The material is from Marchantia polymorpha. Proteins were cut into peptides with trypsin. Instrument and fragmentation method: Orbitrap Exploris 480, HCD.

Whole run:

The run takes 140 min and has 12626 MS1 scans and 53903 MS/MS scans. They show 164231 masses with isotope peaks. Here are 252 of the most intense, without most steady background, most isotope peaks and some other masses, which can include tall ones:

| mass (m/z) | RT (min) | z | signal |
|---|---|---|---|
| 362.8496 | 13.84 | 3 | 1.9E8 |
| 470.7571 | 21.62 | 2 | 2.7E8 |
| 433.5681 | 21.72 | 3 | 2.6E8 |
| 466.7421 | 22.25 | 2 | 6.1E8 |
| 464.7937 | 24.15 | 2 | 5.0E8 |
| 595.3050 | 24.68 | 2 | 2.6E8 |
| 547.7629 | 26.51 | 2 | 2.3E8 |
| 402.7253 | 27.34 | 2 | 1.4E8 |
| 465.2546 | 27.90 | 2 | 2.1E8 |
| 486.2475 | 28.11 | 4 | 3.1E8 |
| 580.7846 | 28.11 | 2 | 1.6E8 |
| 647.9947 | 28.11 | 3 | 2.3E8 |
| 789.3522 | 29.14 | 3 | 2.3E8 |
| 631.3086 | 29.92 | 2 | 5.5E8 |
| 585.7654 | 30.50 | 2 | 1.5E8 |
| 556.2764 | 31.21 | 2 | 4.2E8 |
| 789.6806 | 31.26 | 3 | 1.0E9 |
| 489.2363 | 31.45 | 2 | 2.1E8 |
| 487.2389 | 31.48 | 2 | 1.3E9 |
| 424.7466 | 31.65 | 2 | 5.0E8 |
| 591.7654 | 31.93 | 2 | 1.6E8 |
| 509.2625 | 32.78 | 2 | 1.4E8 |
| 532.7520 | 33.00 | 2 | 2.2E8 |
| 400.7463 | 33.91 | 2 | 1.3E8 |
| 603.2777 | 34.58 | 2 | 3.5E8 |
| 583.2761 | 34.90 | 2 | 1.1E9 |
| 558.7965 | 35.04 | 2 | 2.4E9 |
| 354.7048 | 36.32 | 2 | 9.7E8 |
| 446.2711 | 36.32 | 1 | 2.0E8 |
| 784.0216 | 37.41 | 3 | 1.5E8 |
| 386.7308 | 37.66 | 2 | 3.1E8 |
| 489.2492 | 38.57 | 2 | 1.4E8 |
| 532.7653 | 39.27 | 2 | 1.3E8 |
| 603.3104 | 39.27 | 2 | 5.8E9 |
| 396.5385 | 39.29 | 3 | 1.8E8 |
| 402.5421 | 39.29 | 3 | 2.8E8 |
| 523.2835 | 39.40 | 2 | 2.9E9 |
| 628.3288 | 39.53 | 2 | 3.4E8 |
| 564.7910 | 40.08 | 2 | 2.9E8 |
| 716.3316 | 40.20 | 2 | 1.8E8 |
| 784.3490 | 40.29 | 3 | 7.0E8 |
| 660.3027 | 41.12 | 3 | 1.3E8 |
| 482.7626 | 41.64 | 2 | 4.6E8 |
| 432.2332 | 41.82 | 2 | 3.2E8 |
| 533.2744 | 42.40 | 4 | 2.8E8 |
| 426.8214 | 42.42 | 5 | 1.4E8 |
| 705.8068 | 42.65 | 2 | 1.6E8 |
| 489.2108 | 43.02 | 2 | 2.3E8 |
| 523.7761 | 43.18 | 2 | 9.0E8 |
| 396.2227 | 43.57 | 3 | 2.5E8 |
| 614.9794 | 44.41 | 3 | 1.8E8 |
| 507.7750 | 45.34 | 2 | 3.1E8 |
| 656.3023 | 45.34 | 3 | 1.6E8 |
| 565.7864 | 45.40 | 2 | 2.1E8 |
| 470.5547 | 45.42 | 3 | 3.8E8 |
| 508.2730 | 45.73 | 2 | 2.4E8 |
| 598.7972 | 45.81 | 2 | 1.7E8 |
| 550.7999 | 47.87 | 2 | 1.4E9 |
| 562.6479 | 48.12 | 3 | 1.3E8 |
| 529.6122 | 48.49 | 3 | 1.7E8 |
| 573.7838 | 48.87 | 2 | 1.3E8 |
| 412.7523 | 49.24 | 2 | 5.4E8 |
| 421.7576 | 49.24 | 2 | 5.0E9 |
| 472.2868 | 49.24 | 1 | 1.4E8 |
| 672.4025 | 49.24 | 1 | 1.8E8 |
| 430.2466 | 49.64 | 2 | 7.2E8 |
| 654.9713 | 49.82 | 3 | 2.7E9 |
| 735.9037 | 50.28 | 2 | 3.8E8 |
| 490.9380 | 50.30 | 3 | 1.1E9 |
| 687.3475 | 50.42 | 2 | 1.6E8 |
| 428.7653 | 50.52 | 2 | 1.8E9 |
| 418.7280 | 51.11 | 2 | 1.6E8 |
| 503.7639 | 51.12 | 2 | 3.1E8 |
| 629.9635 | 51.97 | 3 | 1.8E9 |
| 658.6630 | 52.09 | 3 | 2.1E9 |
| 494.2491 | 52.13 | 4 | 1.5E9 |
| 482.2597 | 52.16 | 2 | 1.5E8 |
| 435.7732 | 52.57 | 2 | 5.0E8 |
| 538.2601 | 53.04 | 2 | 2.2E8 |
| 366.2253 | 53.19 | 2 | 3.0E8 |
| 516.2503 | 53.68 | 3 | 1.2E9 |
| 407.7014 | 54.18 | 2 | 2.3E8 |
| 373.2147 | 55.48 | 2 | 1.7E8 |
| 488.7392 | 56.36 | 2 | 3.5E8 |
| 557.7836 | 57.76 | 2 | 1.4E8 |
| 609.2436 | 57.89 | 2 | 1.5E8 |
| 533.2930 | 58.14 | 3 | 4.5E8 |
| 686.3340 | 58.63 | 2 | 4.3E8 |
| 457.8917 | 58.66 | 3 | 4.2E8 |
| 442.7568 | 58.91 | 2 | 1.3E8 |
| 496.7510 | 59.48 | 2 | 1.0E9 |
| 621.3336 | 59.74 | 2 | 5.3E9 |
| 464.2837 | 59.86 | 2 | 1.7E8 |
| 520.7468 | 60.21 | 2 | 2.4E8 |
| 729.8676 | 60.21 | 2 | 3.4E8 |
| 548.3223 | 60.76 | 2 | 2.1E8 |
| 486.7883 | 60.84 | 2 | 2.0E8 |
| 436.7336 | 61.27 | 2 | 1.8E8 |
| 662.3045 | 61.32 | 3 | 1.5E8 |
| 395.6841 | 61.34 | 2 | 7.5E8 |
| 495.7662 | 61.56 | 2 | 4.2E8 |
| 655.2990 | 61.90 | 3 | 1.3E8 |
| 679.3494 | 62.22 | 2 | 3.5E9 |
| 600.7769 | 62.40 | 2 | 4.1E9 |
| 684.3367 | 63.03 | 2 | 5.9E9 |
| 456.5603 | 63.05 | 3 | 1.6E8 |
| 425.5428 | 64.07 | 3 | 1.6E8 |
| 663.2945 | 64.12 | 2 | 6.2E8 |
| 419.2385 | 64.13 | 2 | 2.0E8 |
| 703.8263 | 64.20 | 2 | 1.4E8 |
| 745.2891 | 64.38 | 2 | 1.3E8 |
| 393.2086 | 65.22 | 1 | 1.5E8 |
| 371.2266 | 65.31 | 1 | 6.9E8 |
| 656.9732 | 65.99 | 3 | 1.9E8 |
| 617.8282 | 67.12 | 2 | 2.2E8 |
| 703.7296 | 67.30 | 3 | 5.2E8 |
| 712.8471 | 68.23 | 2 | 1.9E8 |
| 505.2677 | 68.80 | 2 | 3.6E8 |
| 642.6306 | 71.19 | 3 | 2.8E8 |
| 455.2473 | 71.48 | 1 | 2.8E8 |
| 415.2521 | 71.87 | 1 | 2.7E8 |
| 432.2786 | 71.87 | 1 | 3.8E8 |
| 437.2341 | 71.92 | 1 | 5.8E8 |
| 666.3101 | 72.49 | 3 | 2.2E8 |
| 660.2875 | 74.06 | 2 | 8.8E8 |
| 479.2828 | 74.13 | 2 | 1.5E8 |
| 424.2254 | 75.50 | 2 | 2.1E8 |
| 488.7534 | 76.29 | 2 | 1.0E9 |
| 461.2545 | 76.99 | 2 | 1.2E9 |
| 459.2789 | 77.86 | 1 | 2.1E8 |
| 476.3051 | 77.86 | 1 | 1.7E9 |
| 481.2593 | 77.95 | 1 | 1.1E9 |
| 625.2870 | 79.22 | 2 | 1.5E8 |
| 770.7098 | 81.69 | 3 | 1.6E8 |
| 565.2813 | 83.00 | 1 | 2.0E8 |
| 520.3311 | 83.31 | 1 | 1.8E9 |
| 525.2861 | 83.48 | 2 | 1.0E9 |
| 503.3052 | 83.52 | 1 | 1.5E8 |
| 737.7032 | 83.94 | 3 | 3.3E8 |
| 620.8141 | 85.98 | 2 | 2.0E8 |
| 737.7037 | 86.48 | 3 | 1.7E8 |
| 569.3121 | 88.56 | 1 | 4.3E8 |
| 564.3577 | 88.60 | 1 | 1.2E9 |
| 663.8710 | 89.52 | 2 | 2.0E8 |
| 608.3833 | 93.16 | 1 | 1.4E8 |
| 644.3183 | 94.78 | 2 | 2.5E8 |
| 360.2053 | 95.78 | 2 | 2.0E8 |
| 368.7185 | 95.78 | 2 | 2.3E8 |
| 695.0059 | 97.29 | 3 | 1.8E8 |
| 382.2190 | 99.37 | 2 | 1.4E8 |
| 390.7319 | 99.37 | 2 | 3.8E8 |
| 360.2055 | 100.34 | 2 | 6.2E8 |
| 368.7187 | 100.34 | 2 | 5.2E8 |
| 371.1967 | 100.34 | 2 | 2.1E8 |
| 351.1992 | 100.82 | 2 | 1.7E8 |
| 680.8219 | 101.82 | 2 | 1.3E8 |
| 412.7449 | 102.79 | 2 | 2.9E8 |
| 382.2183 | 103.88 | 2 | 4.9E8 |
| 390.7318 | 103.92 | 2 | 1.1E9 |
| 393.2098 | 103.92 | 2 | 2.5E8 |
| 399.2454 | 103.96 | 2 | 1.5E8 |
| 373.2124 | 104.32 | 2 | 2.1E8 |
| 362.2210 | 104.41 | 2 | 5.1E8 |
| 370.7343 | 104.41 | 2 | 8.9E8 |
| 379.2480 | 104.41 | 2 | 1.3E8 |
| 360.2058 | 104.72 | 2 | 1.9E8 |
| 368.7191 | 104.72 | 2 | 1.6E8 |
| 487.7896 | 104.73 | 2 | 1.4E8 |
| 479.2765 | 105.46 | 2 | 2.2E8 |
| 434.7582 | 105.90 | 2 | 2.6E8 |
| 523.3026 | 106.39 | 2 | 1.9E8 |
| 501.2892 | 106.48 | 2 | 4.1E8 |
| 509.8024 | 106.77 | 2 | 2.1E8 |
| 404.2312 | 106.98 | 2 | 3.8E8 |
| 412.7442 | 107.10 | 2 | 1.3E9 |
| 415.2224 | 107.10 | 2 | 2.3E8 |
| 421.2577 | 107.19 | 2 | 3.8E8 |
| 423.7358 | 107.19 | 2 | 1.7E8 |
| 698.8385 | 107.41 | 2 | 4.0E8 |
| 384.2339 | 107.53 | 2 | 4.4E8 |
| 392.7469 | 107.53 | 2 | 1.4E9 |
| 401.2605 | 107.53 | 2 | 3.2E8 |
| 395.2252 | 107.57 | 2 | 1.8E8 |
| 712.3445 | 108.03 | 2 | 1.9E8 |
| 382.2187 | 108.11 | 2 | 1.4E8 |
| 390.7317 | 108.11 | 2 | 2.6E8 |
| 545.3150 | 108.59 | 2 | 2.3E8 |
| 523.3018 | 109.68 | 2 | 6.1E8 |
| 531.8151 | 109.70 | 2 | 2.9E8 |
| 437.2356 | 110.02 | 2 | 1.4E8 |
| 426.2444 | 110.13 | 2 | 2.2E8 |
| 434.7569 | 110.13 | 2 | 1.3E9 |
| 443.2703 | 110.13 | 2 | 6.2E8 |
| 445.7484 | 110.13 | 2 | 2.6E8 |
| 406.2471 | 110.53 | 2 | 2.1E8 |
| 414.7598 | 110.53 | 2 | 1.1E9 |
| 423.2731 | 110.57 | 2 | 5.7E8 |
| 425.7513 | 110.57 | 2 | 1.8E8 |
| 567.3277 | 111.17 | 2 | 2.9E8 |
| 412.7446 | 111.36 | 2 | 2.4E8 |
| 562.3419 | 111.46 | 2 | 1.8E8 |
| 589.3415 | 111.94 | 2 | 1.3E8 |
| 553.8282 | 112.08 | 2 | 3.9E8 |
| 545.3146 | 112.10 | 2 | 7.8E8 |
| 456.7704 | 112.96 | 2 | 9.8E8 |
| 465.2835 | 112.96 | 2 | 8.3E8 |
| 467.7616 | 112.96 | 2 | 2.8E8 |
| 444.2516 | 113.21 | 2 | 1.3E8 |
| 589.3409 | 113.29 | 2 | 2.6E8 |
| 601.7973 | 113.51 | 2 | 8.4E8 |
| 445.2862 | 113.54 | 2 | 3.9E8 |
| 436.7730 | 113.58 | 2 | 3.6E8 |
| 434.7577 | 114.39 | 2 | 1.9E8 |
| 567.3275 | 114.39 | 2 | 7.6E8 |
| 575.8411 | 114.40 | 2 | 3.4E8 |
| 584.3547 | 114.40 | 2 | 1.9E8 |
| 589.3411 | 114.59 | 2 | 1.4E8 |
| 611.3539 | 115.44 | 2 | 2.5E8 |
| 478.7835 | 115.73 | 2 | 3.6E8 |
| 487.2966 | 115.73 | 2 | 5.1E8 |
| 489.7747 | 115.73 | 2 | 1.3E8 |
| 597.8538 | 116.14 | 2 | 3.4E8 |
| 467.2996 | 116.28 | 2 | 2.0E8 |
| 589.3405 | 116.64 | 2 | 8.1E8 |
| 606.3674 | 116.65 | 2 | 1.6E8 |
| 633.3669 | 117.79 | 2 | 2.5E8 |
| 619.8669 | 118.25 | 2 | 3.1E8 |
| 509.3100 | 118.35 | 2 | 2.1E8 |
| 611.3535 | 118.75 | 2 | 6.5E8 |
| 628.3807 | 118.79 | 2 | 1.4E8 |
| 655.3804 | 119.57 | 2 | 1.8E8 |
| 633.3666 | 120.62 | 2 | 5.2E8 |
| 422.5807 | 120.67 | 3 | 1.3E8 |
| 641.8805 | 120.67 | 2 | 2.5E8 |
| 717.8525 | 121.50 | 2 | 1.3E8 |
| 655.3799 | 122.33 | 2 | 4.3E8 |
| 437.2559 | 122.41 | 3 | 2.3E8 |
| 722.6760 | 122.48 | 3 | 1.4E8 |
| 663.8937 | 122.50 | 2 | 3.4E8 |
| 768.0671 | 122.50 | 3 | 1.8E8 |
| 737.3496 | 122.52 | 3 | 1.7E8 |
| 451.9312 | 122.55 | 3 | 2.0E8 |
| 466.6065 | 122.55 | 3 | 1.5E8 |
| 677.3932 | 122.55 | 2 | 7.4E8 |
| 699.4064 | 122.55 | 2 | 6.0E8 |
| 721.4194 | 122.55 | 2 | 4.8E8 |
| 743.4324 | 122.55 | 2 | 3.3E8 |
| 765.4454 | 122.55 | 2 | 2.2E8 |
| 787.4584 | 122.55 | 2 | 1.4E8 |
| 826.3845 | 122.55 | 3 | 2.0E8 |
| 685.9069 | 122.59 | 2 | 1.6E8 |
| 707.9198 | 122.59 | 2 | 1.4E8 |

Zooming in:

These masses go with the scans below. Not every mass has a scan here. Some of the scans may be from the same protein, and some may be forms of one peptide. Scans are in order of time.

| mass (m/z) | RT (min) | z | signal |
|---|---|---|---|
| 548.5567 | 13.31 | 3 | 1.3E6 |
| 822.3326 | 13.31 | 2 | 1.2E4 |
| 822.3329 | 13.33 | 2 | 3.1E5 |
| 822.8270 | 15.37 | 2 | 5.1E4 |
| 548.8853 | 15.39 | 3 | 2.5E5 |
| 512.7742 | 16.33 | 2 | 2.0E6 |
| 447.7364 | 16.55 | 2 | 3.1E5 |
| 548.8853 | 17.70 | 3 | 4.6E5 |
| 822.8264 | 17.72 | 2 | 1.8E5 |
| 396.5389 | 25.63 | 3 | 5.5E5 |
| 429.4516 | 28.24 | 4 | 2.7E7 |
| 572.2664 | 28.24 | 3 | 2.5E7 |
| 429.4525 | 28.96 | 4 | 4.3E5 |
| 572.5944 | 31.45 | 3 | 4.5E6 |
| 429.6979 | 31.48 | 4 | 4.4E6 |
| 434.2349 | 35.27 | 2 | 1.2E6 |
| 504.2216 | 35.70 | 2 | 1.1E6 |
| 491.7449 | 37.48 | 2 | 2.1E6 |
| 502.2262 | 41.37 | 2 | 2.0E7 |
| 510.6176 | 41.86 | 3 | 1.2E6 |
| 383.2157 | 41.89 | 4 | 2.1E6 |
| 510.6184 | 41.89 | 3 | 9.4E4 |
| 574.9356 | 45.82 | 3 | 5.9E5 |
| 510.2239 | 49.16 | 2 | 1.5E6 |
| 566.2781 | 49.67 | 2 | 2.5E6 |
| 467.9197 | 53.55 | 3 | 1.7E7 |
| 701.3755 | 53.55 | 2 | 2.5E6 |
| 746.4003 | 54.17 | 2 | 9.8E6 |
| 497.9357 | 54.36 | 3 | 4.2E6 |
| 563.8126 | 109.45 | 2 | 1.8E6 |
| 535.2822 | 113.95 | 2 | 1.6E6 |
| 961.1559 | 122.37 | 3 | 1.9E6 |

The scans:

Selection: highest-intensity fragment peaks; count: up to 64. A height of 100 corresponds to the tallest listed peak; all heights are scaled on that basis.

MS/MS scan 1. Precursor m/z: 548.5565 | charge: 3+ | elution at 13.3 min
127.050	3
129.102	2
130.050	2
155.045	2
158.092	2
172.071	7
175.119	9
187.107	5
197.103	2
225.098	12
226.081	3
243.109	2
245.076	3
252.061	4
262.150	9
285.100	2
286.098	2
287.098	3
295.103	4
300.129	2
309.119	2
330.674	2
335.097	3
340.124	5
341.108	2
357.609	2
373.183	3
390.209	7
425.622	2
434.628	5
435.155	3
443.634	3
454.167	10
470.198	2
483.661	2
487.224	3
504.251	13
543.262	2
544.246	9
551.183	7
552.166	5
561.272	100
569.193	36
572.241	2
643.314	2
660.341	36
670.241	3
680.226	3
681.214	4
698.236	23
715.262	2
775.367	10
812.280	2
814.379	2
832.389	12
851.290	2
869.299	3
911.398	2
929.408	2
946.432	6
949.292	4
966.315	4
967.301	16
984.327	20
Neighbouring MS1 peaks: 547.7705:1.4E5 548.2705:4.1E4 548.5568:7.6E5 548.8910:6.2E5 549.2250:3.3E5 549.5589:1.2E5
First choice: HSDNDENGDVGNQSR
Assignment confidence: very high, 99%
Fragment ions: 158.092 = y1-NH3, 172.071 = int NG, 175.119 = y1, 197.103 = a2, 225.098 = b2, 243.109 = int NQ, 245.076 = int DE, 262.150 = y2, 285.100 = b5(2+), 287.098 = int NGD, 300.129 = int GNQ, 330.674 = y6(2+), 340.124 = b3, 341.108 = b6-NH3(2+), 373.183 = y3-NH3, 390.209 = y3, 435.155 = b8(2+), 454.167 = b4, 483.661 = b9-H2O(2+), 487.224 = y4-NH3, 504.251 = y4, 543.262 = y5-H2O, 544.246 = y5-NH3, 551.183 = b5-H2O, 552.166 = b5-NH3, 561.272 = y5, 569.193 = b5, 643.314 = y6-NH3, 660.341 = y6, 670.241 = a6, 680.226 = b6-H2O, 681.214 = b6-NH3, 698.236 = b6, 775.367 = y7, 812.280 = b7, 814.379 = y8-H2O, 832.389 = y8, 851.290 = b8-H2O, 869.299 = b8, 929.408 = y9-NH3, 946.432 = y9, 966.315 = b9-H2O, 967.301 = b9-NH3, 984.327 = b9

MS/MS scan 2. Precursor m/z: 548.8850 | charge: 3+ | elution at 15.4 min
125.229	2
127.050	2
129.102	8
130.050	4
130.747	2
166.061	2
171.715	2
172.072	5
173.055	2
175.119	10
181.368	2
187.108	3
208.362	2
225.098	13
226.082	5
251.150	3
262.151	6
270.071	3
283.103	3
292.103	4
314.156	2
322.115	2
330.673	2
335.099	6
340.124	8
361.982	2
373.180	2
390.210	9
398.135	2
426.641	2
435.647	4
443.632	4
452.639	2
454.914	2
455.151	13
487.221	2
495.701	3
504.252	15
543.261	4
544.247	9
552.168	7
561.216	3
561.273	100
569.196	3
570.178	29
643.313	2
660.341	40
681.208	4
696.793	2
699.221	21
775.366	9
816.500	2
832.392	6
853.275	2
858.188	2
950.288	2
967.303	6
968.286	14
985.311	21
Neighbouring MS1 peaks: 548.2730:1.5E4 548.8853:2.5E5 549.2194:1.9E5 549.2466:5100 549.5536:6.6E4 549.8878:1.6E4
Against scan 1, this peptide measures about 0.99 Da heavier. Recurring here: scan 1's y2, y3, y4, y5, y6, y6(2+), y7 and y8. Shifted by that mass, divided by the ion's charge: scan 1's b4 to 455.151, b5 to 570.178, b6 to 699.221, b8(2+) to 435.647, b9 to 985.311.
First choice: HSDN(+0.98)DENGDVGNQSR
Assignment confidence: very high, 99%
Fragment ions: 172.072 = int NG, 173.055 = int GD, 175.119 = y1, 225.098 = b2, 262.151 = y2, 322.115 = b3-H2O, 330.673 = y6(2+), 340.124 = b3, 373.180 = y3-NH3, 390.210 = y3, 426.641 = b8-H2O(2+), 435.647 = b8(2+), 455.151 = b4, 487.221 = y4-NH3, 504.252 = y4, 543.261 = y5-H2O, 544.247 = y5-NH3, 552.168 = b5-H2O, 561.273 = y5, 570.178 = b5, 643.313 = y6-NH3, 660.341 = y6, 681.208 = b6-H2O, 699.221 = b6, 775.366 = y7, 832.392 = y8, 967.303 = b9-H2O, 968.286 = b9-NH3, 985.311 = b9

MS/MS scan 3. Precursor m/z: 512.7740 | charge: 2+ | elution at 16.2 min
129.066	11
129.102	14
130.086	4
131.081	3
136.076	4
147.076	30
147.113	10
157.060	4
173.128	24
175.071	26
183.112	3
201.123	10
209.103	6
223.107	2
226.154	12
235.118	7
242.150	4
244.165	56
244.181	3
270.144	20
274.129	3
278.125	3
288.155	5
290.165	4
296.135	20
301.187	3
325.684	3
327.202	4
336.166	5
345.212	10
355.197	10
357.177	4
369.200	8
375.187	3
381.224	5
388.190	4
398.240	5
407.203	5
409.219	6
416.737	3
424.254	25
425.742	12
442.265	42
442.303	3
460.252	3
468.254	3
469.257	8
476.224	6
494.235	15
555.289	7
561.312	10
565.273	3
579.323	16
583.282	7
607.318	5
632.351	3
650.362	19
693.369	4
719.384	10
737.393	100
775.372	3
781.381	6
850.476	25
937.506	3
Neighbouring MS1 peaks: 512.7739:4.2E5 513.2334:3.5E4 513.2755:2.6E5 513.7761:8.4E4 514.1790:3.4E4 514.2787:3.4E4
First choice: SSISAHPTPK
Assignment confidence: very high, 99%
Fragment ions: 129.102 = y1-H2O, 130.086 = y1-NH3, 147.076 = a2, 147.113 = y1, 157.060 = b2-H2O, 173.128 = int SI-CO, 175.071 = b2, 183.112 = int SI-H2O, 201.123 = int SI, 209.103 = int AH, 226.154 = y2-H2O, 235.118 = int HP, 244.165 = y2, 270.144 = b3-H2O, 278.125 = int SAH-H2O, 288.155 = b3, 290.165 = y5(2+), 296.135 = int SAH, 325.684 = y6(2+), 327.202 = y3-H2O, 336.166 = int HPT, 345.212 = y3, 357.177 = b4-H2O, 369.200 = y7(2+), 375.187 = b4, 407.203 = int AHPT, 409.219 = int ISAH, 416.737 = y8-H2O(2+), 424.254 = y4-H2O, 425.742 = y8(2+), 442.265 = y4, 460.252 = y9-H2O(2+), 469.257 = y9(2+), 555.289 = a6, 561.312 = y5-H2O, 565.273 = b6-H2O, 579.323 = y5, 583.282 = b6, 632.351 = y6-H2O, 650.362 = y6, 719.384 = y7-H2O, 737.393 = y7, 781.381 = b8, 850.476 = y8, 937.506 = y9

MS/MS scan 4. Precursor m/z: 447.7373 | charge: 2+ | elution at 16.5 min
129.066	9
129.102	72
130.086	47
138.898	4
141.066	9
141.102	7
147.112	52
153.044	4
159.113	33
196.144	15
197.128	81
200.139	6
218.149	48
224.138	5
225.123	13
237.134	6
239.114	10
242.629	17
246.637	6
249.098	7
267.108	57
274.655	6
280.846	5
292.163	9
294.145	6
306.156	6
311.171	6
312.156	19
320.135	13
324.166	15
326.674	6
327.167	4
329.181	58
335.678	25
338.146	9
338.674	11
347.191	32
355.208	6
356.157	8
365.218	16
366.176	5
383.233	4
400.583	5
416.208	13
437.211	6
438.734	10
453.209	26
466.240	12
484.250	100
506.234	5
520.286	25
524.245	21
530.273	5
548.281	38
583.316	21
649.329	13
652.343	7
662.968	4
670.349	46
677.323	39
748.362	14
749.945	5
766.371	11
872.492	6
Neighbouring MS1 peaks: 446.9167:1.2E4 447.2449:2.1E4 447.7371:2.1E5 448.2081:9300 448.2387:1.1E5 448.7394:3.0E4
First choice: (-17.03)-QLSVHEAK
Assignment confidence: very high, 99%
Fragment ions: 129.102 = y1-H2O, 130.086 = y1-NH3, 147.112 = y1, 197.128 = a2, 200.139 = y2-H2O, 218.149 = y2, 225.123 = b2, 237.134 = int VH, 239.114 = int HE-CO, 242.629 = y4(2+), 249.098 = int HE-H2O, 267.108 = int HE, 292.163 = y5(2+), 294.145 = b3-H2O, 306.156 = int SVH-H2O, 312.156 = b3, 320.135 = int HEA-H2O, 324.166 = int SVH, 326.674 = y6-H2O(2+), 327.167 = y6-NH3(2+), 329.181 = y3-H2O, 335.678 = y6(2+), 338.146 = int HEA, 347.191 = y3, 366.176 = int VHE, 437.211 = int VHEA, 438.734 = p-H2O(2+), 453.209 = int SVHE, 466.240 = y4-H2O, 484.250 = y4, 520.286 = a5, 530.273 = b5-H2O, 548.281 = b5, 583.316 = y5, 649.329 = a6, 652.343 = y6-H2O, 670.349 = y6, 677.323 = b6, 748.362 = b7

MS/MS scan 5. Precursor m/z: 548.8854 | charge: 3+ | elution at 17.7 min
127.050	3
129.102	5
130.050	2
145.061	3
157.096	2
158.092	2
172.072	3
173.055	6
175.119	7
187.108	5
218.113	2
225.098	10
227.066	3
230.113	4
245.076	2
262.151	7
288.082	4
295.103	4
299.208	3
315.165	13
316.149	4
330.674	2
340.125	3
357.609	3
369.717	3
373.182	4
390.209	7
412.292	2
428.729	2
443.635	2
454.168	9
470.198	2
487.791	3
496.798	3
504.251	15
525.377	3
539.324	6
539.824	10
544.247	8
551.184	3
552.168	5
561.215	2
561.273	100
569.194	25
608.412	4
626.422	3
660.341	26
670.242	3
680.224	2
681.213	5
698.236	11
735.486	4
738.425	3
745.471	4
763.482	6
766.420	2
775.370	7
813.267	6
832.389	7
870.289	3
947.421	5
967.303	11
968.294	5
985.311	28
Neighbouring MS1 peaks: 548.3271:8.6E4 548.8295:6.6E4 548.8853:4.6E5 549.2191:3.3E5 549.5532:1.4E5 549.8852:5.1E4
Same precursor as scan 2, but 2 min later. A modification may sit on another residue here, which would move the fragments between the two sites. The peaks in common include that scan's y2, y3, y4, y5, y6, y6(2+), y7 and y8.
First choice: HSDNDEN(+0.98)GDVGNQSR
Assignment confidence: very high, 99%
Fragment ions: 129.102 = int VG-CO, 145.061 = int N(+0.98)G-CO, 157.096 = int VG, 158.092 = y1-NH3, 172.072 = int GN, 173.055 = int N(+0.98)G, 175.119 = y1, 225.098 = b2, 227.066 = int DE-H2O, 245.076 = int DE, 262.151 = y2, 288.082 = int N(+0.98)GD, 330.674 = y6(2+), 340.125 = b3, 373.182 = y3-NH3, 390.209 = y3, 454.168 = b4, 504.251 = y4, 544.247 = y5-NH3, 551.184 = b5-H2O, 552.168 = b5-NH3, 561.273 = y5, 569.194 = b5, 660.341 = y6, 670.242 = a6, 680.224 = b6-H2O, 681.213 = b6-NH3, 698.236 = b6, 775.370 = y7, 813.267 = b7, 832.389 = y8, 870.289 = b8, 947.421 = y9, 967.303 = b9-H2O, 985.311 = b9

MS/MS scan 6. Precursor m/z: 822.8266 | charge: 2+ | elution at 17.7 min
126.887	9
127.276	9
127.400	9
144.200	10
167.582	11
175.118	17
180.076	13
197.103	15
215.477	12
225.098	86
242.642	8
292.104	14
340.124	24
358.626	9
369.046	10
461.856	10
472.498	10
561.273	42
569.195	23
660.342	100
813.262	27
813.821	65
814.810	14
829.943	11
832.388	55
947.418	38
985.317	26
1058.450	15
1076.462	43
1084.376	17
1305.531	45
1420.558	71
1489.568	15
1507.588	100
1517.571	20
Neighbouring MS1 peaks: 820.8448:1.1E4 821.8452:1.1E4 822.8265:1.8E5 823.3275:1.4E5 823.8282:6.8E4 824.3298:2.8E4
The same neutral mass as scan 5, at another charge and at about the same time. Recurring here: that scan's b5, b7, b9, y1, y5, y6, y8 and y9.
First choice: HSDNDEN(+0.98)GDVGNQSR
Assignment confidence: very high, 99%
Fragment ions: 175.118 = y1, 197.103 = a2, 225.098 = b2, 340.124 = b3, 561.273 = y5, 569.195 = b5, 660.342 = y6, 813.262 = b7, 813.821 = p-H2O(2+), 832.388 = y8, 947.418 = y9, 985.317 = b9, 1058.450 = y10-H2O, 1076.462 = y10, 1084.376 = b10, 1305.531 = y12, 1420.558 = y13, 1489.568 = y14-H2O, 1507.588 = y14

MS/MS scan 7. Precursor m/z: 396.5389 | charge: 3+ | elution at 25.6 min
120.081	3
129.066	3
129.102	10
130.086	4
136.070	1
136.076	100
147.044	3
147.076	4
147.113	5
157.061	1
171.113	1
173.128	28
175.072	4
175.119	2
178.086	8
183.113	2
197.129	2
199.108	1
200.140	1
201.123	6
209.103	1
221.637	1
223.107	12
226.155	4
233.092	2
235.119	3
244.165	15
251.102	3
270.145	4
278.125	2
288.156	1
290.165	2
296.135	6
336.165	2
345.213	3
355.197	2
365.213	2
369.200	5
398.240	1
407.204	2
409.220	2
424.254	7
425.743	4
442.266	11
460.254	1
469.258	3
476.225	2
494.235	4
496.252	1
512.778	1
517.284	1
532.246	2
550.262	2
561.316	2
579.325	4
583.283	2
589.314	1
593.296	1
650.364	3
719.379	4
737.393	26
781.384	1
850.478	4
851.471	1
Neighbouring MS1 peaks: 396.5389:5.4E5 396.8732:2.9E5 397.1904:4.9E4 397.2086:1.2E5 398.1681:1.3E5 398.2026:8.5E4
Compared with scan 3, this peptide measures about 163.06 Da heavier. The peaks in common include scan 3's y5, y5(2+), y6, y7, y7(2+), y8, y8(2+) and y9(2+).
First choice: YSSISAHPTPK
Assignment confidence: very high, 99%
Fragment ions: 129.102 = y1-H2O, 130.086 = y1-NH3, 136.076 = immonium Y, 147.076 = int SS-CO, 147.113 = y1, 157.061 = int SS-H2O, 171.113 = int PT-CO, 173.128 = int SI-CO, 175.072 = int SS, 183.113 = int SI-H2O, 199.108 = int PT, 201.123 = int SI, 209.103 = int AH, 221.637 = y4(2+), 223.107 = a2, 226.155 = y2-H2O, 233.092 = b2-H2O, 235.119 = int HP, 244.165 = y2, 251.102 = b2, 270.145 = int SSI-H2O, 278.125 = int SAH-H2O, 288.156 = int SSI, 290.165 = y5(2+), 296.135 = int SAH, 336.165 = int HPT, 345.213 = y3, 369.200 = y7(2+), 407.204 = int AHPT, 409.220 = int ISAH, 424.254 = y4-H2O, 425.743 = y8(2+), 442.266 = y4, 460.254 = y9-H2O(2+), 469.258 = y9(2+), 512.778 = y10(2+), 561.316 = y5-H2O, 579.325 = y5, 650.364 = y6, 719.379 = y7-H2O, 737.393 = y7, 850.478 = y8

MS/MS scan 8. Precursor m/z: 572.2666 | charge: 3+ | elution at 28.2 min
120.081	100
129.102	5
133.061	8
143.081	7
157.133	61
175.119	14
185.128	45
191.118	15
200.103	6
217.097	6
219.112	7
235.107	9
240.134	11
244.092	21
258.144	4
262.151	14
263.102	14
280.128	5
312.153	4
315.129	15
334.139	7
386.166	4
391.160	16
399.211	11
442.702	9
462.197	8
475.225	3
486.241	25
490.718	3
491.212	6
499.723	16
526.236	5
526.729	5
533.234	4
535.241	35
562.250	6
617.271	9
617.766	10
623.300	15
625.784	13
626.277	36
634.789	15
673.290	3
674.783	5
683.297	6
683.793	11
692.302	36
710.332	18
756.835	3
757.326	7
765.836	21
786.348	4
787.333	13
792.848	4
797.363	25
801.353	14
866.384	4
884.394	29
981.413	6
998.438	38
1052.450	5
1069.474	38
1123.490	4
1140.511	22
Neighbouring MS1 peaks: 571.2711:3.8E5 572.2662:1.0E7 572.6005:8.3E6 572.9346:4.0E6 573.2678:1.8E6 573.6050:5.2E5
First choice: LAFDQAANSSSHSHSR
Assignment confidence: very high, 99%
Fragment ions: 120.081 = immonium F, 143.081 = int AA, 157.133 = a2, 175.119 = y1, 185.128 = b2, 191.118 = int AF-CO, 200.103 = int QA, 219.112 = int AF, 235.107 = int FD-CO, 244.092 = int DQ, 262.151 = y2, 263.102 = int FD, 312.153 = y5(2+), 315.129 = int DQA, 334.139 = int AFD, 386.166 = int DQAA, 391.160 = int FDQ, 399.211 = y3, 442.702 = y8(2+), 462.197 = int AFDQ, 486.241 = y4, 490.718 = y9-H2O(2+), 491.212 = y9-NH3(2+), 499.723 = y9(2+), 526.236 = y10-H2O(2+), 526.729 = y10-NH3(2+), 535.241 = y10(2+), 562.250 = y11-NH3(2+), 623.300 = y5, 625.784 = y12-H2O(2+), 626.277 = y12-NH3(2+), 634.789 = y12(2+), 683.297 = y13-H2O(2+), 683.793 = y13-NH3(2+), 692.302 = y13(2+), 710.332 = y6, 756.835 = y14-H2O(2+), 757.326 = y14-NH3(2+), 765.836 = y14(2+), 792.848 = y15-NH3(2+), 797.363 = y7, 801.353 = y15(2+), 866.384 = y8-H2O, 884.394 = y8, 981.413 = y9-NH3, 998.438 = y9, 1052.450 = y10-NH3, 1069.474 = y10, 1123.490 = y11-NH3, 1140.511 = y11

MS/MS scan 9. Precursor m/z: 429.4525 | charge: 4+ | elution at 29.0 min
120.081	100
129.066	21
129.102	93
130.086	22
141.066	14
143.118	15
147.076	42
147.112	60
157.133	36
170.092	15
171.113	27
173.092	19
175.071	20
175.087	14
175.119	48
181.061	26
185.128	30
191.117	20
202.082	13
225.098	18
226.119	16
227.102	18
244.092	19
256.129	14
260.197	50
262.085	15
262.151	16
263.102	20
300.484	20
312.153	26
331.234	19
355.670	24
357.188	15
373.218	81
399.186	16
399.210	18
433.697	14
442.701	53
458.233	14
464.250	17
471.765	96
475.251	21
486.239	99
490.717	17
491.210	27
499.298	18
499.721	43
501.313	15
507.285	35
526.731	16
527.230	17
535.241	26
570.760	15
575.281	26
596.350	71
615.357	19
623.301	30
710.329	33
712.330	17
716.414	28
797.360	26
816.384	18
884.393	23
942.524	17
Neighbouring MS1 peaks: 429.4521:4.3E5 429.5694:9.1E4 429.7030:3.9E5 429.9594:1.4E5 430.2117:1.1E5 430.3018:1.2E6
Same neutral mass as scan 8, at another charge. The peaks in common include scan 8's y5, y5(2+), y6, y7, y8, y8(2+), y9(2+) and y10(2+).
First choice: LAFDQAANSSSHSHSR
Assignment confidence: very high, 99%
Fragment ions: 120.081 = immonium F, 147.076 = int SS-CO, 157.133 = a2, 175.071 = int SS, 175.119 = y1, 185.128 = b2, 202.082 = int NS, 225.098 = int SH, 244.092 = int DQ, 262.151 = y2, 263.102 = int FD, 312.153 = y5(2+), 355.670 = y6(2+), 399.186 = y7(2+), 399.210 = y3, 433.697 = y8-H2O(2+), 442.701 = y8(2+), 486.239 = y4, 490.717 = y9-H2O(2+), 491.210 = y9-NH3(2+), 499.721 = y9(2+), 526.731 = y10-NH3(2+), 527.230 = y10-NH3(2+) M+1, 535.241 = y10(2+), 570.760 = y11(2+), 575.281 = b5, 623.301 = y5, 710.329 = y6, 797.360 = y7, 884.393 = y8

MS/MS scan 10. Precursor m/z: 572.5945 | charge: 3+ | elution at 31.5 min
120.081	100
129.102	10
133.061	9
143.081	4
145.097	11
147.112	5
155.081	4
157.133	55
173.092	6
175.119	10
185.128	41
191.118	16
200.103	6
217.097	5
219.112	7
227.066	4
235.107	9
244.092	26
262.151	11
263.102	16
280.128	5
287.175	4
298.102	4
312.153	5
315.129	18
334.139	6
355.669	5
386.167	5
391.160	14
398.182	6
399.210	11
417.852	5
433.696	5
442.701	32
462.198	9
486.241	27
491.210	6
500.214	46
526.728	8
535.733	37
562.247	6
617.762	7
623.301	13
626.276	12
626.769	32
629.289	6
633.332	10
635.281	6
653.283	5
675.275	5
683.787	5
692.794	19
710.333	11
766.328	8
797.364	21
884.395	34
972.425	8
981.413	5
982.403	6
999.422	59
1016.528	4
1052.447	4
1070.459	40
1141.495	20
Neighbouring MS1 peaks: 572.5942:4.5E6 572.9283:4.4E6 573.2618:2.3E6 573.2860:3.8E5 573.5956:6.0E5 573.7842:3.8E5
Compared with scan 9, the neutral mass is about 0.98 Da heavier. Recurring here: that scan's y4, y5, y5(2+), y6, y6(2+), y7, y8 and y8(2+). Shifted by that mass, divided by the ion's charge: scan 9's y9(2+) to 500.214, y10(2+) to 535.733.
First choice: LAFDQAAN(+0.98)SSSHSHSR
Assignment confidence: very high, 99%
Fragment ions: 120.081 = immonium F, 143.081 = int AA, 157.133 = a2, 175.119 = y1, 185.128 = b2, 191.118 = int AF-CO, 200.103 = int QA, 219.112 = int AF, 235.107 = int FD-CO, 244.092 = int DQ, 262.151 = y2, 263.102 = int FD, 312.153 = y5(2+), 315.129 = int DQA, 334.139 = int AFD, 355.669 = y6(2+), 386.167 = int DQAA, 391.160 = int FDQ, 399.210 = y3, 433.696 = y8-H2O(2+), 442.701 = y8(2+), 462.198 = y13(3+), 486.241 = y4, 491.210 = y9-H2O(2+), 500.214 = y9(2+), 526.728 = y10-H2O(2+), 535.733 = y10(2+), 562.247 = y11-H2O(2+), 623.301 = y5, 626.276 = y12-H2O(2+), 626.769 = y12-NH3(2+), 629.289 = b6-NH3, 635.281 = y12(2+), 683.787 = y13-H2O(2+), 692.794 = y13(2+), 710.333 = y6, 766.328 = y14(2+), 797.364 = y7, 884.395 = y8, 981.413 = y9-H2O, 982.403 = y9-NH3, 999.422 = y9, 1052.447 = y10-H2O, 1070.459 = y10, 1141.495 = y11

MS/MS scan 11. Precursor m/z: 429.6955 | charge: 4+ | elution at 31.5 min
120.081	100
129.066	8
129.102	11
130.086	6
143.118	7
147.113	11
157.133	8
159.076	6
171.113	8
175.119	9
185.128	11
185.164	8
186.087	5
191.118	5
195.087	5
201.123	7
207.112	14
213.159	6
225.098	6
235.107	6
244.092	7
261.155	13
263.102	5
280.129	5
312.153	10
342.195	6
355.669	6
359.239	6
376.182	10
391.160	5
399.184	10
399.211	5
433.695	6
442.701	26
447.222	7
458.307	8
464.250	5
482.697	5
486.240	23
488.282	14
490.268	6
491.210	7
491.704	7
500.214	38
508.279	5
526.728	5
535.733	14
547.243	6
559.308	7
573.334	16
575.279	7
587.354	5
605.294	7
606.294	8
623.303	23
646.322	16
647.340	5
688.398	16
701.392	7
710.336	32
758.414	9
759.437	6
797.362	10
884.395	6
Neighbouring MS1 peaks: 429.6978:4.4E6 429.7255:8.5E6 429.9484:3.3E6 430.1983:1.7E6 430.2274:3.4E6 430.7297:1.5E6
The same neutral mass as scan 10, at another charge and at about the same time. Shared peaks include that scan's y5(2+), y6, y6(2+), y7, y8, y8(2+), y9(2+) and y10(2+).
First choice: LAFDQAAN(+0.98)SSSHSHSR
Assignment confidence: high, 90%
Fragment ions: 120.081 = immonium F, 157.133 = a2, 175.119 = y1, 185.128 = b2, 225.098 = int SH, 235.107 = int FD-CO, 244.092 = int DQ, 263.102 = int FD, 312.153 = y5(2+), 355.669 = y6(2+), 391.160 = int FDQ, 399.184 = y7(2+), 399.211 = y3, 433.695 = y8-H2O(2+), 442.701 = y8(2+), 447.222 = b4, 486.240 = y4, 491.210 = y9-H2O(2+), 491.704 = y9-NH3(2+), 500.214 = y9(2+), 526.728 = y10-H2O(2+), 535.733 = y10(2+), 575.279 = b5, 605.294 = y5-H2O, 623.303 = y5, 646.322 = b6, 710.336 = y6, 797.362 = y7, 884.395 = y8

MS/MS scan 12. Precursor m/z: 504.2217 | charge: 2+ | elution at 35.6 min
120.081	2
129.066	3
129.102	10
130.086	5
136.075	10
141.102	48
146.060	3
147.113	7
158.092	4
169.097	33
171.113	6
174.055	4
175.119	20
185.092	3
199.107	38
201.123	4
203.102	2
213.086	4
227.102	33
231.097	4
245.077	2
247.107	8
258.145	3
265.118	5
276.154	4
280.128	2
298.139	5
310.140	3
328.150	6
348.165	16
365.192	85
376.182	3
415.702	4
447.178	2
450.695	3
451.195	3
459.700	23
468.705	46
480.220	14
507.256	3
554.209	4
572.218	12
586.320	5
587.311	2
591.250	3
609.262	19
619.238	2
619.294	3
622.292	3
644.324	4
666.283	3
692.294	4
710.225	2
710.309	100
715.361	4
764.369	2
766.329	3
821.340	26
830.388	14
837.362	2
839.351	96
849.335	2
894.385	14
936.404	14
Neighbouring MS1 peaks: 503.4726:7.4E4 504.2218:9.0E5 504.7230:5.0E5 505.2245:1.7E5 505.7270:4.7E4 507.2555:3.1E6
First choice: APETEDW(+3.99)R
Assignment confidence: high, 90%
Fragment ions: 141.102 = a2, 158.092 = y1-NH3, 169.097 = b2, 175.119 = y1, 199.107 = int PE-CO, 203.102 = int ET-CO, 213.086 = int ET-H2O, 227.102 = int PE, 231.097 = int ET, 245.077 = int ED, 280.128 = b3-H2O, 298.139 = b3, 310.140 = int PET-H2O, 328.150 = int PET, 348.165 = y2-NH3, 365.192 = y2, 459.700 = y7-H2O(2+), 468.705 = y7(2+), 480.220 = y3, 572.218 = int PETED, 591.250 = y4-H2O, 609.262 = y4, 692.294 = y5-H2O, 710.309 = y5, 821.340 = y6-H2O, 839.351 = y6, 936.404 = y7

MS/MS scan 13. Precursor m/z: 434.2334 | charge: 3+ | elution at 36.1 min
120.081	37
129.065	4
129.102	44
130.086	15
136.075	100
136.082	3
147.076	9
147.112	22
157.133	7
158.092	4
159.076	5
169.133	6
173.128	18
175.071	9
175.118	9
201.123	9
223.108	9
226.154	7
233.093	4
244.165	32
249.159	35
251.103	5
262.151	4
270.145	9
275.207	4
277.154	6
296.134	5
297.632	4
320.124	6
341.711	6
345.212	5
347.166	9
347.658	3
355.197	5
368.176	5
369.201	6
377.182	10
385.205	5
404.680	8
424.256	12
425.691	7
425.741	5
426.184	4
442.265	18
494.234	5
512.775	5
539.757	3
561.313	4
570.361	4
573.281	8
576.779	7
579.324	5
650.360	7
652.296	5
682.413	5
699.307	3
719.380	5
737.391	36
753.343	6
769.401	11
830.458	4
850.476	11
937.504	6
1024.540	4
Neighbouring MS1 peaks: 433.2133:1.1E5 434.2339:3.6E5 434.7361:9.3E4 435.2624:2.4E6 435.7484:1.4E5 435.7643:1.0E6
Against scan 7, this peptide measures about 113.08 Da heavier. The peaks in common include scan 7's y4, y5, y6, y7, y7(2+), y8, y8(2+) and y10(2+).
First choice: LYSSISAHPTPK
Assignment confidence: very high, 99%
Fragment ions: 129.102 = y1-H2O, 130.086 = y1-NH3, 136.075 = immonium Y, 147.076 = int SS-CO, 147.112 = y1, 159.076 = int SA, 173.128 = int SI-CO, 175.071 = int SS, 201.123 = int SI, 223.108 = int YS-CO, 226.154 = y2-H2O, 233.093 = int YS-H2O, 244.165 = y2, 249.159 = a2, 251.103 = int YS, 277.154 = b2, 296.134 = int SAH, 345.212 = y3, 369.201 = y7(2+), 424.256 = y4-H2O, 425.741 = y8(2+), 442.265 = y4, 512.775 = y10(2+), 561.313 = y5-H2O, 579.324 = y5, 650.360 = y6, 719.380 = y7-H2O, 737.391 = y7, 850.476 = y8, 937.504 = y9, 1024.540 = y10

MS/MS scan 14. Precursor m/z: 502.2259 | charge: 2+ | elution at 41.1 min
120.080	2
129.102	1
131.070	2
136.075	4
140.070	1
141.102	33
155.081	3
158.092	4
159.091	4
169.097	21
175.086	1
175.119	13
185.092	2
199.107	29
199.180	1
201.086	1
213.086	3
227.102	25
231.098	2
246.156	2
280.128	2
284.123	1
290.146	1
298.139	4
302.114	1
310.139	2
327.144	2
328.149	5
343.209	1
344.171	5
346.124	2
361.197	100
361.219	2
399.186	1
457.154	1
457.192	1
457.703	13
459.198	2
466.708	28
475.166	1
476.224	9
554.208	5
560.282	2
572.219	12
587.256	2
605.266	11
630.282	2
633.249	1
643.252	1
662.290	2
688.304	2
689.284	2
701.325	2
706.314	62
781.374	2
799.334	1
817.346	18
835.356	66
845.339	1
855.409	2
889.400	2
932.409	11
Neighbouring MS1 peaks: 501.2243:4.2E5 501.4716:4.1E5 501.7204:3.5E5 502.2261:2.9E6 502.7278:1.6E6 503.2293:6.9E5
Against scan 12, the neutral mass is about 3.99 Da lighter. Recurring here: scan 12's b2, b3 and y1. Shifted by that mass: that scan's y2 to 361.197, y3 to 476.224, y4 to 605.266, y5 to 706.314, y6 to 835.356.
First choice: APETEDWR
Assignment confidence: very high, 99%
Fragment ions: 141.102 = a2, 158.092 = y1-NH3, 159.091 = immonium W, 169.097 = b2, 175.119 = y1, 199.107 = int PE-CO, 213.086 = int ET-H2O, 227.102 = int PE, 231.098 = int ET, 280.128 = b3-H2O, 298.139 = b3, 302.114 = int DW, 310.139 = int PET-H2O, 328.149 = int PET, 344.171 = y2-NH3, 346.124 = int TED, 361.197 = y2, 399.186 = b4, 457.192 = int PETE, 457.703 = y7-H2O(2+), 459.198 = y3-NH3, 466.708 = y7(2+), 475.166 = int ETED, 476.224 = y3, 572.219 = int PETED, 587.256 = y4-H2O, 605.266 = y4, 643.252 = b6, 688.304 = y5-H2O, 689.284 = y5-NH3, 706.314 = y5, 817.346 = y6-H2O, 835.356 = y6, 932.409 = y7

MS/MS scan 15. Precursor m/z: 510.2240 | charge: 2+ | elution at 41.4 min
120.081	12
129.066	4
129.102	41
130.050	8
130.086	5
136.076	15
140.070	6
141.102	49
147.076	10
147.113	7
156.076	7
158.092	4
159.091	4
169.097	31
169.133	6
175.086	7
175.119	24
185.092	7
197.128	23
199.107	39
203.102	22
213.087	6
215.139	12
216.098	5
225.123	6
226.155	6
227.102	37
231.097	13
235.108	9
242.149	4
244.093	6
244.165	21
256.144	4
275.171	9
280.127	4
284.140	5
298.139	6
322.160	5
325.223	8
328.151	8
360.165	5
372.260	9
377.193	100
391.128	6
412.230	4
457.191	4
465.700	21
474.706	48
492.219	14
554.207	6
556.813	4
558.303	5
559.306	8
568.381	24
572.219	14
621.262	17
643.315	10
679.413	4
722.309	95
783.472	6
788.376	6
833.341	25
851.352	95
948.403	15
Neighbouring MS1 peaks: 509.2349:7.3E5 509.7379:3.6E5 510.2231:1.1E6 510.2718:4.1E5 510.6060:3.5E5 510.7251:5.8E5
Relative to scan 14, this peptide measures about 16.00 Da heavier. Shared peaks include that scan's b2, b3 and y1. Moved by the same mass: that scan's y2 to 377.193, y3 to 492.219, y4 to 621.262, y5 to 722.309, y6 to 851.352.
First choice: APETEDW(+15.99)R
Assignment confidence: high, 90%
Fragment ions: 141.102 = a2, 158.092 = y1-NH3, 159.091 = immonium W, 169.097 = b2, 175.119 = y1, 199.107 = int PE-CO, 203.102 = int ET-CO, 213.087 = int ET-H2O, 227.102 = int PE, 231.097 = int ET, 280.127 = b3-H2O, 298.139 = b3, 328.151 = int PET, 360.165 = y2-NH3, 377.193 = y2, 457.191 = int PETE, 465.700 = y7-H2O(2+), 474.706 = y7(2+), 492.219 = y3, 572.219 = int PETED, 621.262 = y4, 722.309 = y5, 833.341 = y6-H2O, 851.352 = y6, 948.403 = y7

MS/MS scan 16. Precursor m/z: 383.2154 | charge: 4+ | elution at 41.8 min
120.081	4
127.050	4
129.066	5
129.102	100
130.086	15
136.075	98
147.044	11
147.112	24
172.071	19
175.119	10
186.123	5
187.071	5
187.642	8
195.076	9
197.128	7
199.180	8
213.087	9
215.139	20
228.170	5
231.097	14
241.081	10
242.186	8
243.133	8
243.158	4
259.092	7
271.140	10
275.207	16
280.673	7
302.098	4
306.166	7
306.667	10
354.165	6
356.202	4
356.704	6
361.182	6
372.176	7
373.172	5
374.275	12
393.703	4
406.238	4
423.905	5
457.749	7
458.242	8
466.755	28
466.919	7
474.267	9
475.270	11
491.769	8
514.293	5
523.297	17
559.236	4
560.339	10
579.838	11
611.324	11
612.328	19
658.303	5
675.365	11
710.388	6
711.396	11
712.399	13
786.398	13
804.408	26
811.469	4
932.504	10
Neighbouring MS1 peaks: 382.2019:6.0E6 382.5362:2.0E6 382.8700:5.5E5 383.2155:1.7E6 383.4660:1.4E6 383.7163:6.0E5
First choice: IEELLKEDGEVKK
Assignment confidence: very high, 99%
Fragment ions: 129.102 = y1-H2O, 130.086 = y1-NH3, 147.112 = y1, 187.642 = y3(2+), 215.139 = a2, 243.133 = b2, 243.158 = y4-H2O(2+), 275.207 = y2, 280.673 = y5(2+), 302.098 = int EDG, 354.165 = b3-H2O, 372.176 = b3, 373.172 = int KED, 374.275 = y3, 393.703 = y7-H2O(2+), 457.749 = y8-H2O(2+), 458.242 = y8-NH3(2+), 466.755 = y8(2+), 514.293 = y9-H2O(2+), 523.297 = y9(2+), 560.339 = y5, 579.838 = y10(2+), 675.365 = y6, 786.398 = y7-H2O, 804.408 = y7, 932.504 = y8

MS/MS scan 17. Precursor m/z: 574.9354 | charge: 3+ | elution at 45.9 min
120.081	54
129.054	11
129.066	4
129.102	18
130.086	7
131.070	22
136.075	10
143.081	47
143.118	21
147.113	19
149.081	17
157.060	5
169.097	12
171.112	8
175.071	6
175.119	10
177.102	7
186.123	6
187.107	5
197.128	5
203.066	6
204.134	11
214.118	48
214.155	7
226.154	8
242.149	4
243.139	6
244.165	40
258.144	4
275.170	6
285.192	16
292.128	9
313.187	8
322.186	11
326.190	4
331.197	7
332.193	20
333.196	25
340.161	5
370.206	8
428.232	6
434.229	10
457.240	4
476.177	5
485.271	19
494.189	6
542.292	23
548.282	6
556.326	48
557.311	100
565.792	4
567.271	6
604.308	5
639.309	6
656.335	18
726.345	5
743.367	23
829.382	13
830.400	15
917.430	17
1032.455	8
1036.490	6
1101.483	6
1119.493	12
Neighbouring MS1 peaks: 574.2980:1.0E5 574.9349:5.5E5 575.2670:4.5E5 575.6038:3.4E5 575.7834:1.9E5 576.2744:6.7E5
First choice: AAAVSGFSDSSSNGPGSPK
Assignment confidence: very high, 99%
Fragment ions: 120.081 = immonium F, 129.102 = y1-H2O, 130.086 = y1-NH3, 143.081 = b2, 143.118 = int AV-CO, 147.113 = y1, 157.060 = int SS-H2O, 169.097 = int VS-H2O, 171.112 = int AV, 175.071 = int SS, 186.123 = a3, 187.107 = int VS, 203.066 = int SD, 214.118 = b3, 226.154 = y2-H2O, 242.149 = int AAV, 243.139 = y5(2+), 244.165 = y2, 258.144 = int AVS, 285.192 = a4, 292.128 = int SGF, 313.187 = b4, 331.197 = y3, 370.206 = y4-H2O, 457.240 = b6, 485.271 = y5, 542.292 = y6, 604.308 = b7, 639.309 = y7-NH3, 656.335 = y7, 726.345 = y8-NH3, 743.367 = y8, 830.400 = y9, 917.430 = y10, 1032.455 = y11, 1101.483 = y12-H2O, 1119.493 = y12

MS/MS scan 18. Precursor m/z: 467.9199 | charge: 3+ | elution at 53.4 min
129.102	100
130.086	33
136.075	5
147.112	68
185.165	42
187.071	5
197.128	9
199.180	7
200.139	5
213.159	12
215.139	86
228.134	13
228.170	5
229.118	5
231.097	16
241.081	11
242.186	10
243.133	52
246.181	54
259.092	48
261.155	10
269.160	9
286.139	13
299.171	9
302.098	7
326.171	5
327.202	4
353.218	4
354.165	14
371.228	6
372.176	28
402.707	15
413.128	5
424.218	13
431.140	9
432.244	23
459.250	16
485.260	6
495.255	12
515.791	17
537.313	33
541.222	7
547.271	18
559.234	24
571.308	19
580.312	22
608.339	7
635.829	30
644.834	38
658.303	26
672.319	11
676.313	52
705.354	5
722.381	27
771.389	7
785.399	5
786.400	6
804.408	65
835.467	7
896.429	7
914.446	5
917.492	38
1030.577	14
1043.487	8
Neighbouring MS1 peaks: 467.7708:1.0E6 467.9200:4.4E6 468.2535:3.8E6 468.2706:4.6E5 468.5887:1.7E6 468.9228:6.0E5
Compared with scan 16, the neutral mass is about 128.09 Da lighter. Shared peaks include that scan's b2, b3 and y1. Moved by the same mass: scan 16's y3 to 246.181 (y2 here), y5 to 432.244 (y4 here), y6 to 547.271 (y5 here), y7 to 676.313 (y6 here), y8 to 804.408 (y7 here).
First choice: IEELLKEDGEVK
Assignment confidence: very high, 99%
Fragment ions: 129.102 = y1-H2O, 130.086 = y1-NH3, 147.112 = y1, 187.071 = int GE, 215.139 = a2, 228.170 = y2-H2O, 229.118 = int EV, 231.097 = int EE-CO, 241.081 = int EE-H2O, 242.186 = int LK, 243.133 = b2, 246.181 = y2, 259.092 = int EE, 286.139 = int GEV, 302.098 = int EDG, 353.218 = int LKE-H2O, 354.165 = b3-H2O, 371.228 = int LKE, 372.176 = b3, 402.707 = y7(2+), 431.140 = int EDGE, 432.244 = y4, 459.250 = y8(2+), 485.260 = b4, 515.791 = y9(2+), 547.271 = y5, 571.308 = y10-H2O(2+), 580.312 = y10(2+), 635.829 = y11-H2O(2+), 644.834 = y11(2+), 658.303 = y6-H2O, 676.313 = y6, 786.400 = y7-H2O, 804.408 = y7, 917.492 = y8, 1030.577 = y9

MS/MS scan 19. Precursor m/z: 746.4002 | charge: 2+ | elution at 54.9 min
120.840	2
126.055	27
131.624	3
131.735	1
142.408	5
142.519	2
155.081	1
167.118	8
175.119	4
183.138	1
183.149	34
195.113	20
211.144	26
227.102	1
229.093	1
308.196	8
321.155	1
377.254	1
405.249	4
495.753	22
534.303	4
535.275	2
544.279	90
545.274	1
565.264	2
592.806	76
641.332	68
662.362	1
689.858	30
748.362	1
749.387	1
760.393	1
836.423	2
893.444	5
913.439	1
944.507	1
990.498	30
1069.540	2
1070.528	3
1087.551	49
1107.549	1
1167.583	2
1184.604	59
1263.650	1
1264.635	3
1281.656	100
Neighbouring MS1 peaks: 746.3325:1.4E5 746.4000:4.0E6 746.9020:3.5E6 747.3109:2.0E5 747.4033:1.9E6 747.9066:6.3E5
First choice: LPPPPPGSSQPVYR
Assignment confidence: very high, 99%
Fragment ions: 155.081 = int PG, 167.118 = int PP-CO, 175.119 = y1, 183.149 = a2, 195.113 = int PP, 211.144 = b2, 308.196 = b3, 321.155 = y2-NH3, 377.254 = a4, 405.249 = b4, 495.753 = y9(2+), 534.303 = y4, 535.275 = y10-H2O(2+), 544.279 = y10(2+), 592.806 = y11(2+), 641.332 = y12(2+), 662.362 = y5, 689.858 = y13(2+), 749.387 = y6, 836.423 = y7, 893.444 = y8, 990.498 = y9, 1069.540 = y10-H2O, 1070.528 = y10-NH3, 1087.551 = y10, 1167.583 = y11-NH3, 1184.604 = y11, 1263.650 = y12-H2O, 1264.635 = y12-NH3, 1281.656 = y12

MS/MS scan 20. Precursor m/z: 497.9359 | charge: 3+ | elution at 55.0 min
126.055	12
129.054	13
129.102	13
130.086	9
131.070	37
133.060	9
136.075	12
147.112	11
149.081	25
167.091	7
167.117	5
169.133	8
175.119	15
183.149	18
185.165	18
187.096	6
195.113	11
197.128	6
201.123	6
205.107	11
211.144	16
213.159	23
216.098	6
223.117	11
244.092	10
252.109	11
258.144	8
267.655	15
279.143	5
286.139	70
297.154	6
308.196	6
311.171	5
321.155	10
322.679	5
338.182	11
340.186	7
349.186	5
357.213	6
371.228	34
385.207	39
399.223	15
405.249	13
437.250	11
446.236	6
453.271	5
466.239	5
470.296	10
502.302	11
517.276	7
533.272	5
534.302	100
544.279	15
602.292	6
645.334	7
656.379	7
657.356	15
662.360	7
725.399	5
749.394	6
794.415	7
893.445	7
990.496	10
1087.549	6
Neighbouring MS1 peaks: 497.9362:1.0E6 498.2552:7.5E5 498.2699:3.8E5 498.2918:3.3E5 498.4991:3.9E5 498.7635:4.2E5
The same neutral mass as scan 19, in a different charge state and at about the same time. Shared peaks include that scan's y1, y4, y5, y6, y8, y9, y10 and y10(2+).
First choice: LPPPPPGSSQPVYR
Assignment confidence: very high, 99%
Fragment ions: 136.075 = immonium Y, 175.119 = y1, 183.149 = a2, 211.144 = b2, 267.655 = y4(2+), 308.196 = b3, 321.155 = y2-NH3, 338.182 = y2, 349.186 = int PPPG, 405.249 = b4, 437.250 = y3, 446.236 = int PPPPG, 502.302 = b5, 517.276 = y4-NH3, 533.272 = int PPPPGS, 534.302 = y4, 544.279 = y10(2+), 645.334 = y5-NH3, 656.379 = b7, 662.360 = y5, 725.399 = b8-H2O, 749.394 = y6, 893.445 = y8, 990.496 = y9, 1087.549 = y10

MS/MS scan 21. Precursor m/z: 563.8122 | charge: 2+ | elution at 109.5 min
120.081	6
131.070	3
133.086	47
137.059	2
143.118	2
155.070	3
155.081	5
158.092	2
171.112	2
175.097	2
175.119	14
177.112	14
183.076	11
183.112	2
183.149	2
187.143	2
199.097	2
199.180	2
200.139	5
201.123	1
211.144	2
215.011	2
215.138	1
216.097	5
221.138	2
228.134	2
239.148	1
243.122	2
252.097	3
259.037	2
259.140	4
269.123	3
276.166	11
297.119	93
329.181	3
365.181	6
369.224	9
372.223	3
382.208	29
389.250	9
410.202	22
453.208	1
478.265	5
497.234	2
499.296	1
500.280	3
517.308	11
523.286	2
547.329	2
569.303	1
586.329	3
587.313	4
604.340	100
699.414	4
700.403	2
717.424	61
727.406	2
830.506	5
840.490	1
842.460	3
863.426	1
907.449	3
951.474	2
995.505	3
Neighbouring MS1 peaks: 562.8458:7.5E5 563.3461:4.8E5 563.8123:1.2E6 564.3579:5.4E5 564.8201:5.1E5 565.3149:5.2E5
First choice: (-17.03)-QANLLSQLTR
Assignment confidence: very high, 99%
Fragment ions: 155.081 = a2, 158.092 = y1-NH3, 175.119 = y1, 183.076 = b2, 183.112 = int LS-H2O, 187.143 = int LT-CO, 200.139 = int NL-CO, 201.123 = int LS, 215.138 = int LT, 216.097 = int SQ, 228.134 = int NL, 259.140 = y2-NH3, 269.123 = a3, 276.166 = y2, 297.119 = b3, 329.181 = int LSQ, 372.223 = y3-NH3, 382.208 = a4, 389.250 = y3, 410.202 = b4, 499.296 = y4-H2O, 500.280 = y4-NH3, 517.308 = y4, 523.286 = b5, 586.329 = y5-H2O, 587.313 = y5-NH3, 604.340 = y5, 699.414 = y6-H2O, 700.403 = y6-NH3, 717.424 = y6, 830.506 = y7

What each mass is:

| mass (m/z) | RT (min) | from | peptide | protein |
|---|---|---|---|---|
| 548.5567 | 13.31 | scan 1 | HSDNDENGDVGNQSR | dynamin GTPase (A0A176WGT2) |
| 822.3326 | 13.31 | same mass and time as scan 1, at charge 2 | HSDNDENGDVGNQSR | dynamin GTPase (A0A176WGT2) |
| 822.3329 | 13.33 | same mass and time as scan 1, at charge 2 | HSDNDENGDVGNQSR | dynamin GTPase (A0A176WGT2) |
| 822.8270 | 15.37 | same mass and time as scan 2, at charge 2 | HSDN(+0.98)DENGDVGNQSR | dynamin GTPase (A0A176WGT2) |
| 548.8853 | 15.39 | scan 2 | HSDN(+0.98)DENGDVGNQSR | dynamin GTPase (A0A176WGT2) |
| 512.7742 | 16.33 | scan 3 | SSISAHPTPK | dynamin GTPase (A0A176WGT2) |
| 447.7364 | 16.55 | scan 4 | (-17.03)-QLSVHEAK | dynamin GTPase (A0A176WGT2) |
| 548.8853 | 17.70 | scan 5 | HSDNDEN(+0.98)GDVGNQSR | dynamin GTPase (A0A176WGT2) |
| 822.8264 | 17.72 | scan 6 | HSDNDEN(+0.98)GDVGNQSR | dynamin GTPase (A0A176WGT2) |
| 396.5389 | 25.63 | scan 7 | YSSISAHPTPK | dynamin GTPase (A0A176WGT2) |
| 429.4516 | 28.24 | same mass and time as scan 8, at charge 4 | LAFDQAANSSSHSHSR | dynamin GTPase (A0A176WGT2) |
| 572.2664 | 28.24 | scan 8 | LAFDQAANSSSHSHSR | dynamin GTPase (A0A176WGT2) |
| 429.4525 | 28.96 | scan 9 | LAFDQAANSSSHSHSR | dynamin GTPase (A0A176WGT2) |
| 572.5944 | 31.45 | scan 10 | LAFDQAAN(+0.98)SSSHSHSR | dynamin GTPase (A0A176WGT2) |
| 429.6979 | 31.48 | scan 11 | LAFDQAAN(+0.98)SSSHSHSR | dynamin GTPase (A0A176WGT2) |
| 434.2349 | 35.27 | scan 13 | LYSSISAHPTPK | dynamin GTPase (A0A176WGT2) |
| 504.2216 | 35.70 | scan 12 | APETEDW(+3.99)R | dynamin GTPase (A0A176WGT2) |
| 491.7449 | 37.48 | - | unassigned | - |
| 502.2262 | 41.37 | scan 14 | APETEDWR | dynamin GTPase (A0A176WGT2) |
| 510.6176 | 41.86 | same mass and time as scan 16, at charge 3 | IEELLKEDGEVKK | dynamin GTPase (A0A176WGT2) |
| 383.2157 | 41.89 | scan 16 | IEELLKEDGEVKK | dynamin GTPase (A0A176WGT2) |
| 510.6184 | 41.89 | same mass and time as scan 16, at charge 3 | IEELLKEDGEVKK | dynamin GTPase (A0A176WGT2) |
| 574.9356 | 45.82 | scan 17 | AAAVSGFSDSSSNGPGSPK | dynamin GTPase (A0A176WGT2) |
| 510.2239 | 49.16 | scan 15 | APETEDW(+15.99)R | dynamin GTPase (A0A176WGT2) |
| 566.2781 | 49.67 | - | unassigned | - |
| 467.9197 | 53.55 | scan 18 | IEELLKEDGEVK | dynamin GTPase (A0A176WGT2) |
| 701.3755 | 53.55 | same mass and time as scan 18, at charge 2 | IEELLKEDGEVK | dynamin GTPase (A0A176WGT2) |
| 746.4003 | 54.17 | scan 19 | LPPPPPGSSQPVYR | dynamin GTPase (A0A176WGT2) |
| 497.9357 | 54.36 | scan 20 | LPPPPPGSSQPVYR | dynamin GTPase (A0A176WGT2) |
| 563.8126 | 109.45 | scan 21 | (-17.03)-QANLLSQLTR | dynamin GTPase (A0A176WGT2) |
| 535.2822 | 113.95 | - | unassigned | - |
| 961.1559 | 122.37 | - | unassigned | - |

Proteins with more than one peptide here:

- Scans 1, 2, 3, 4, 5, 6, 7, 8, 9, 10, 11, 12, 13, 14, 15, 16, 17, 18, 19, 20 and 21: 12 peptides of dynamin GTPase (AXG93_1838s1110, A0A176WGT2). These scans cover residues 808-832, 840-900, 921-935 and 941-954 of its 955 residues.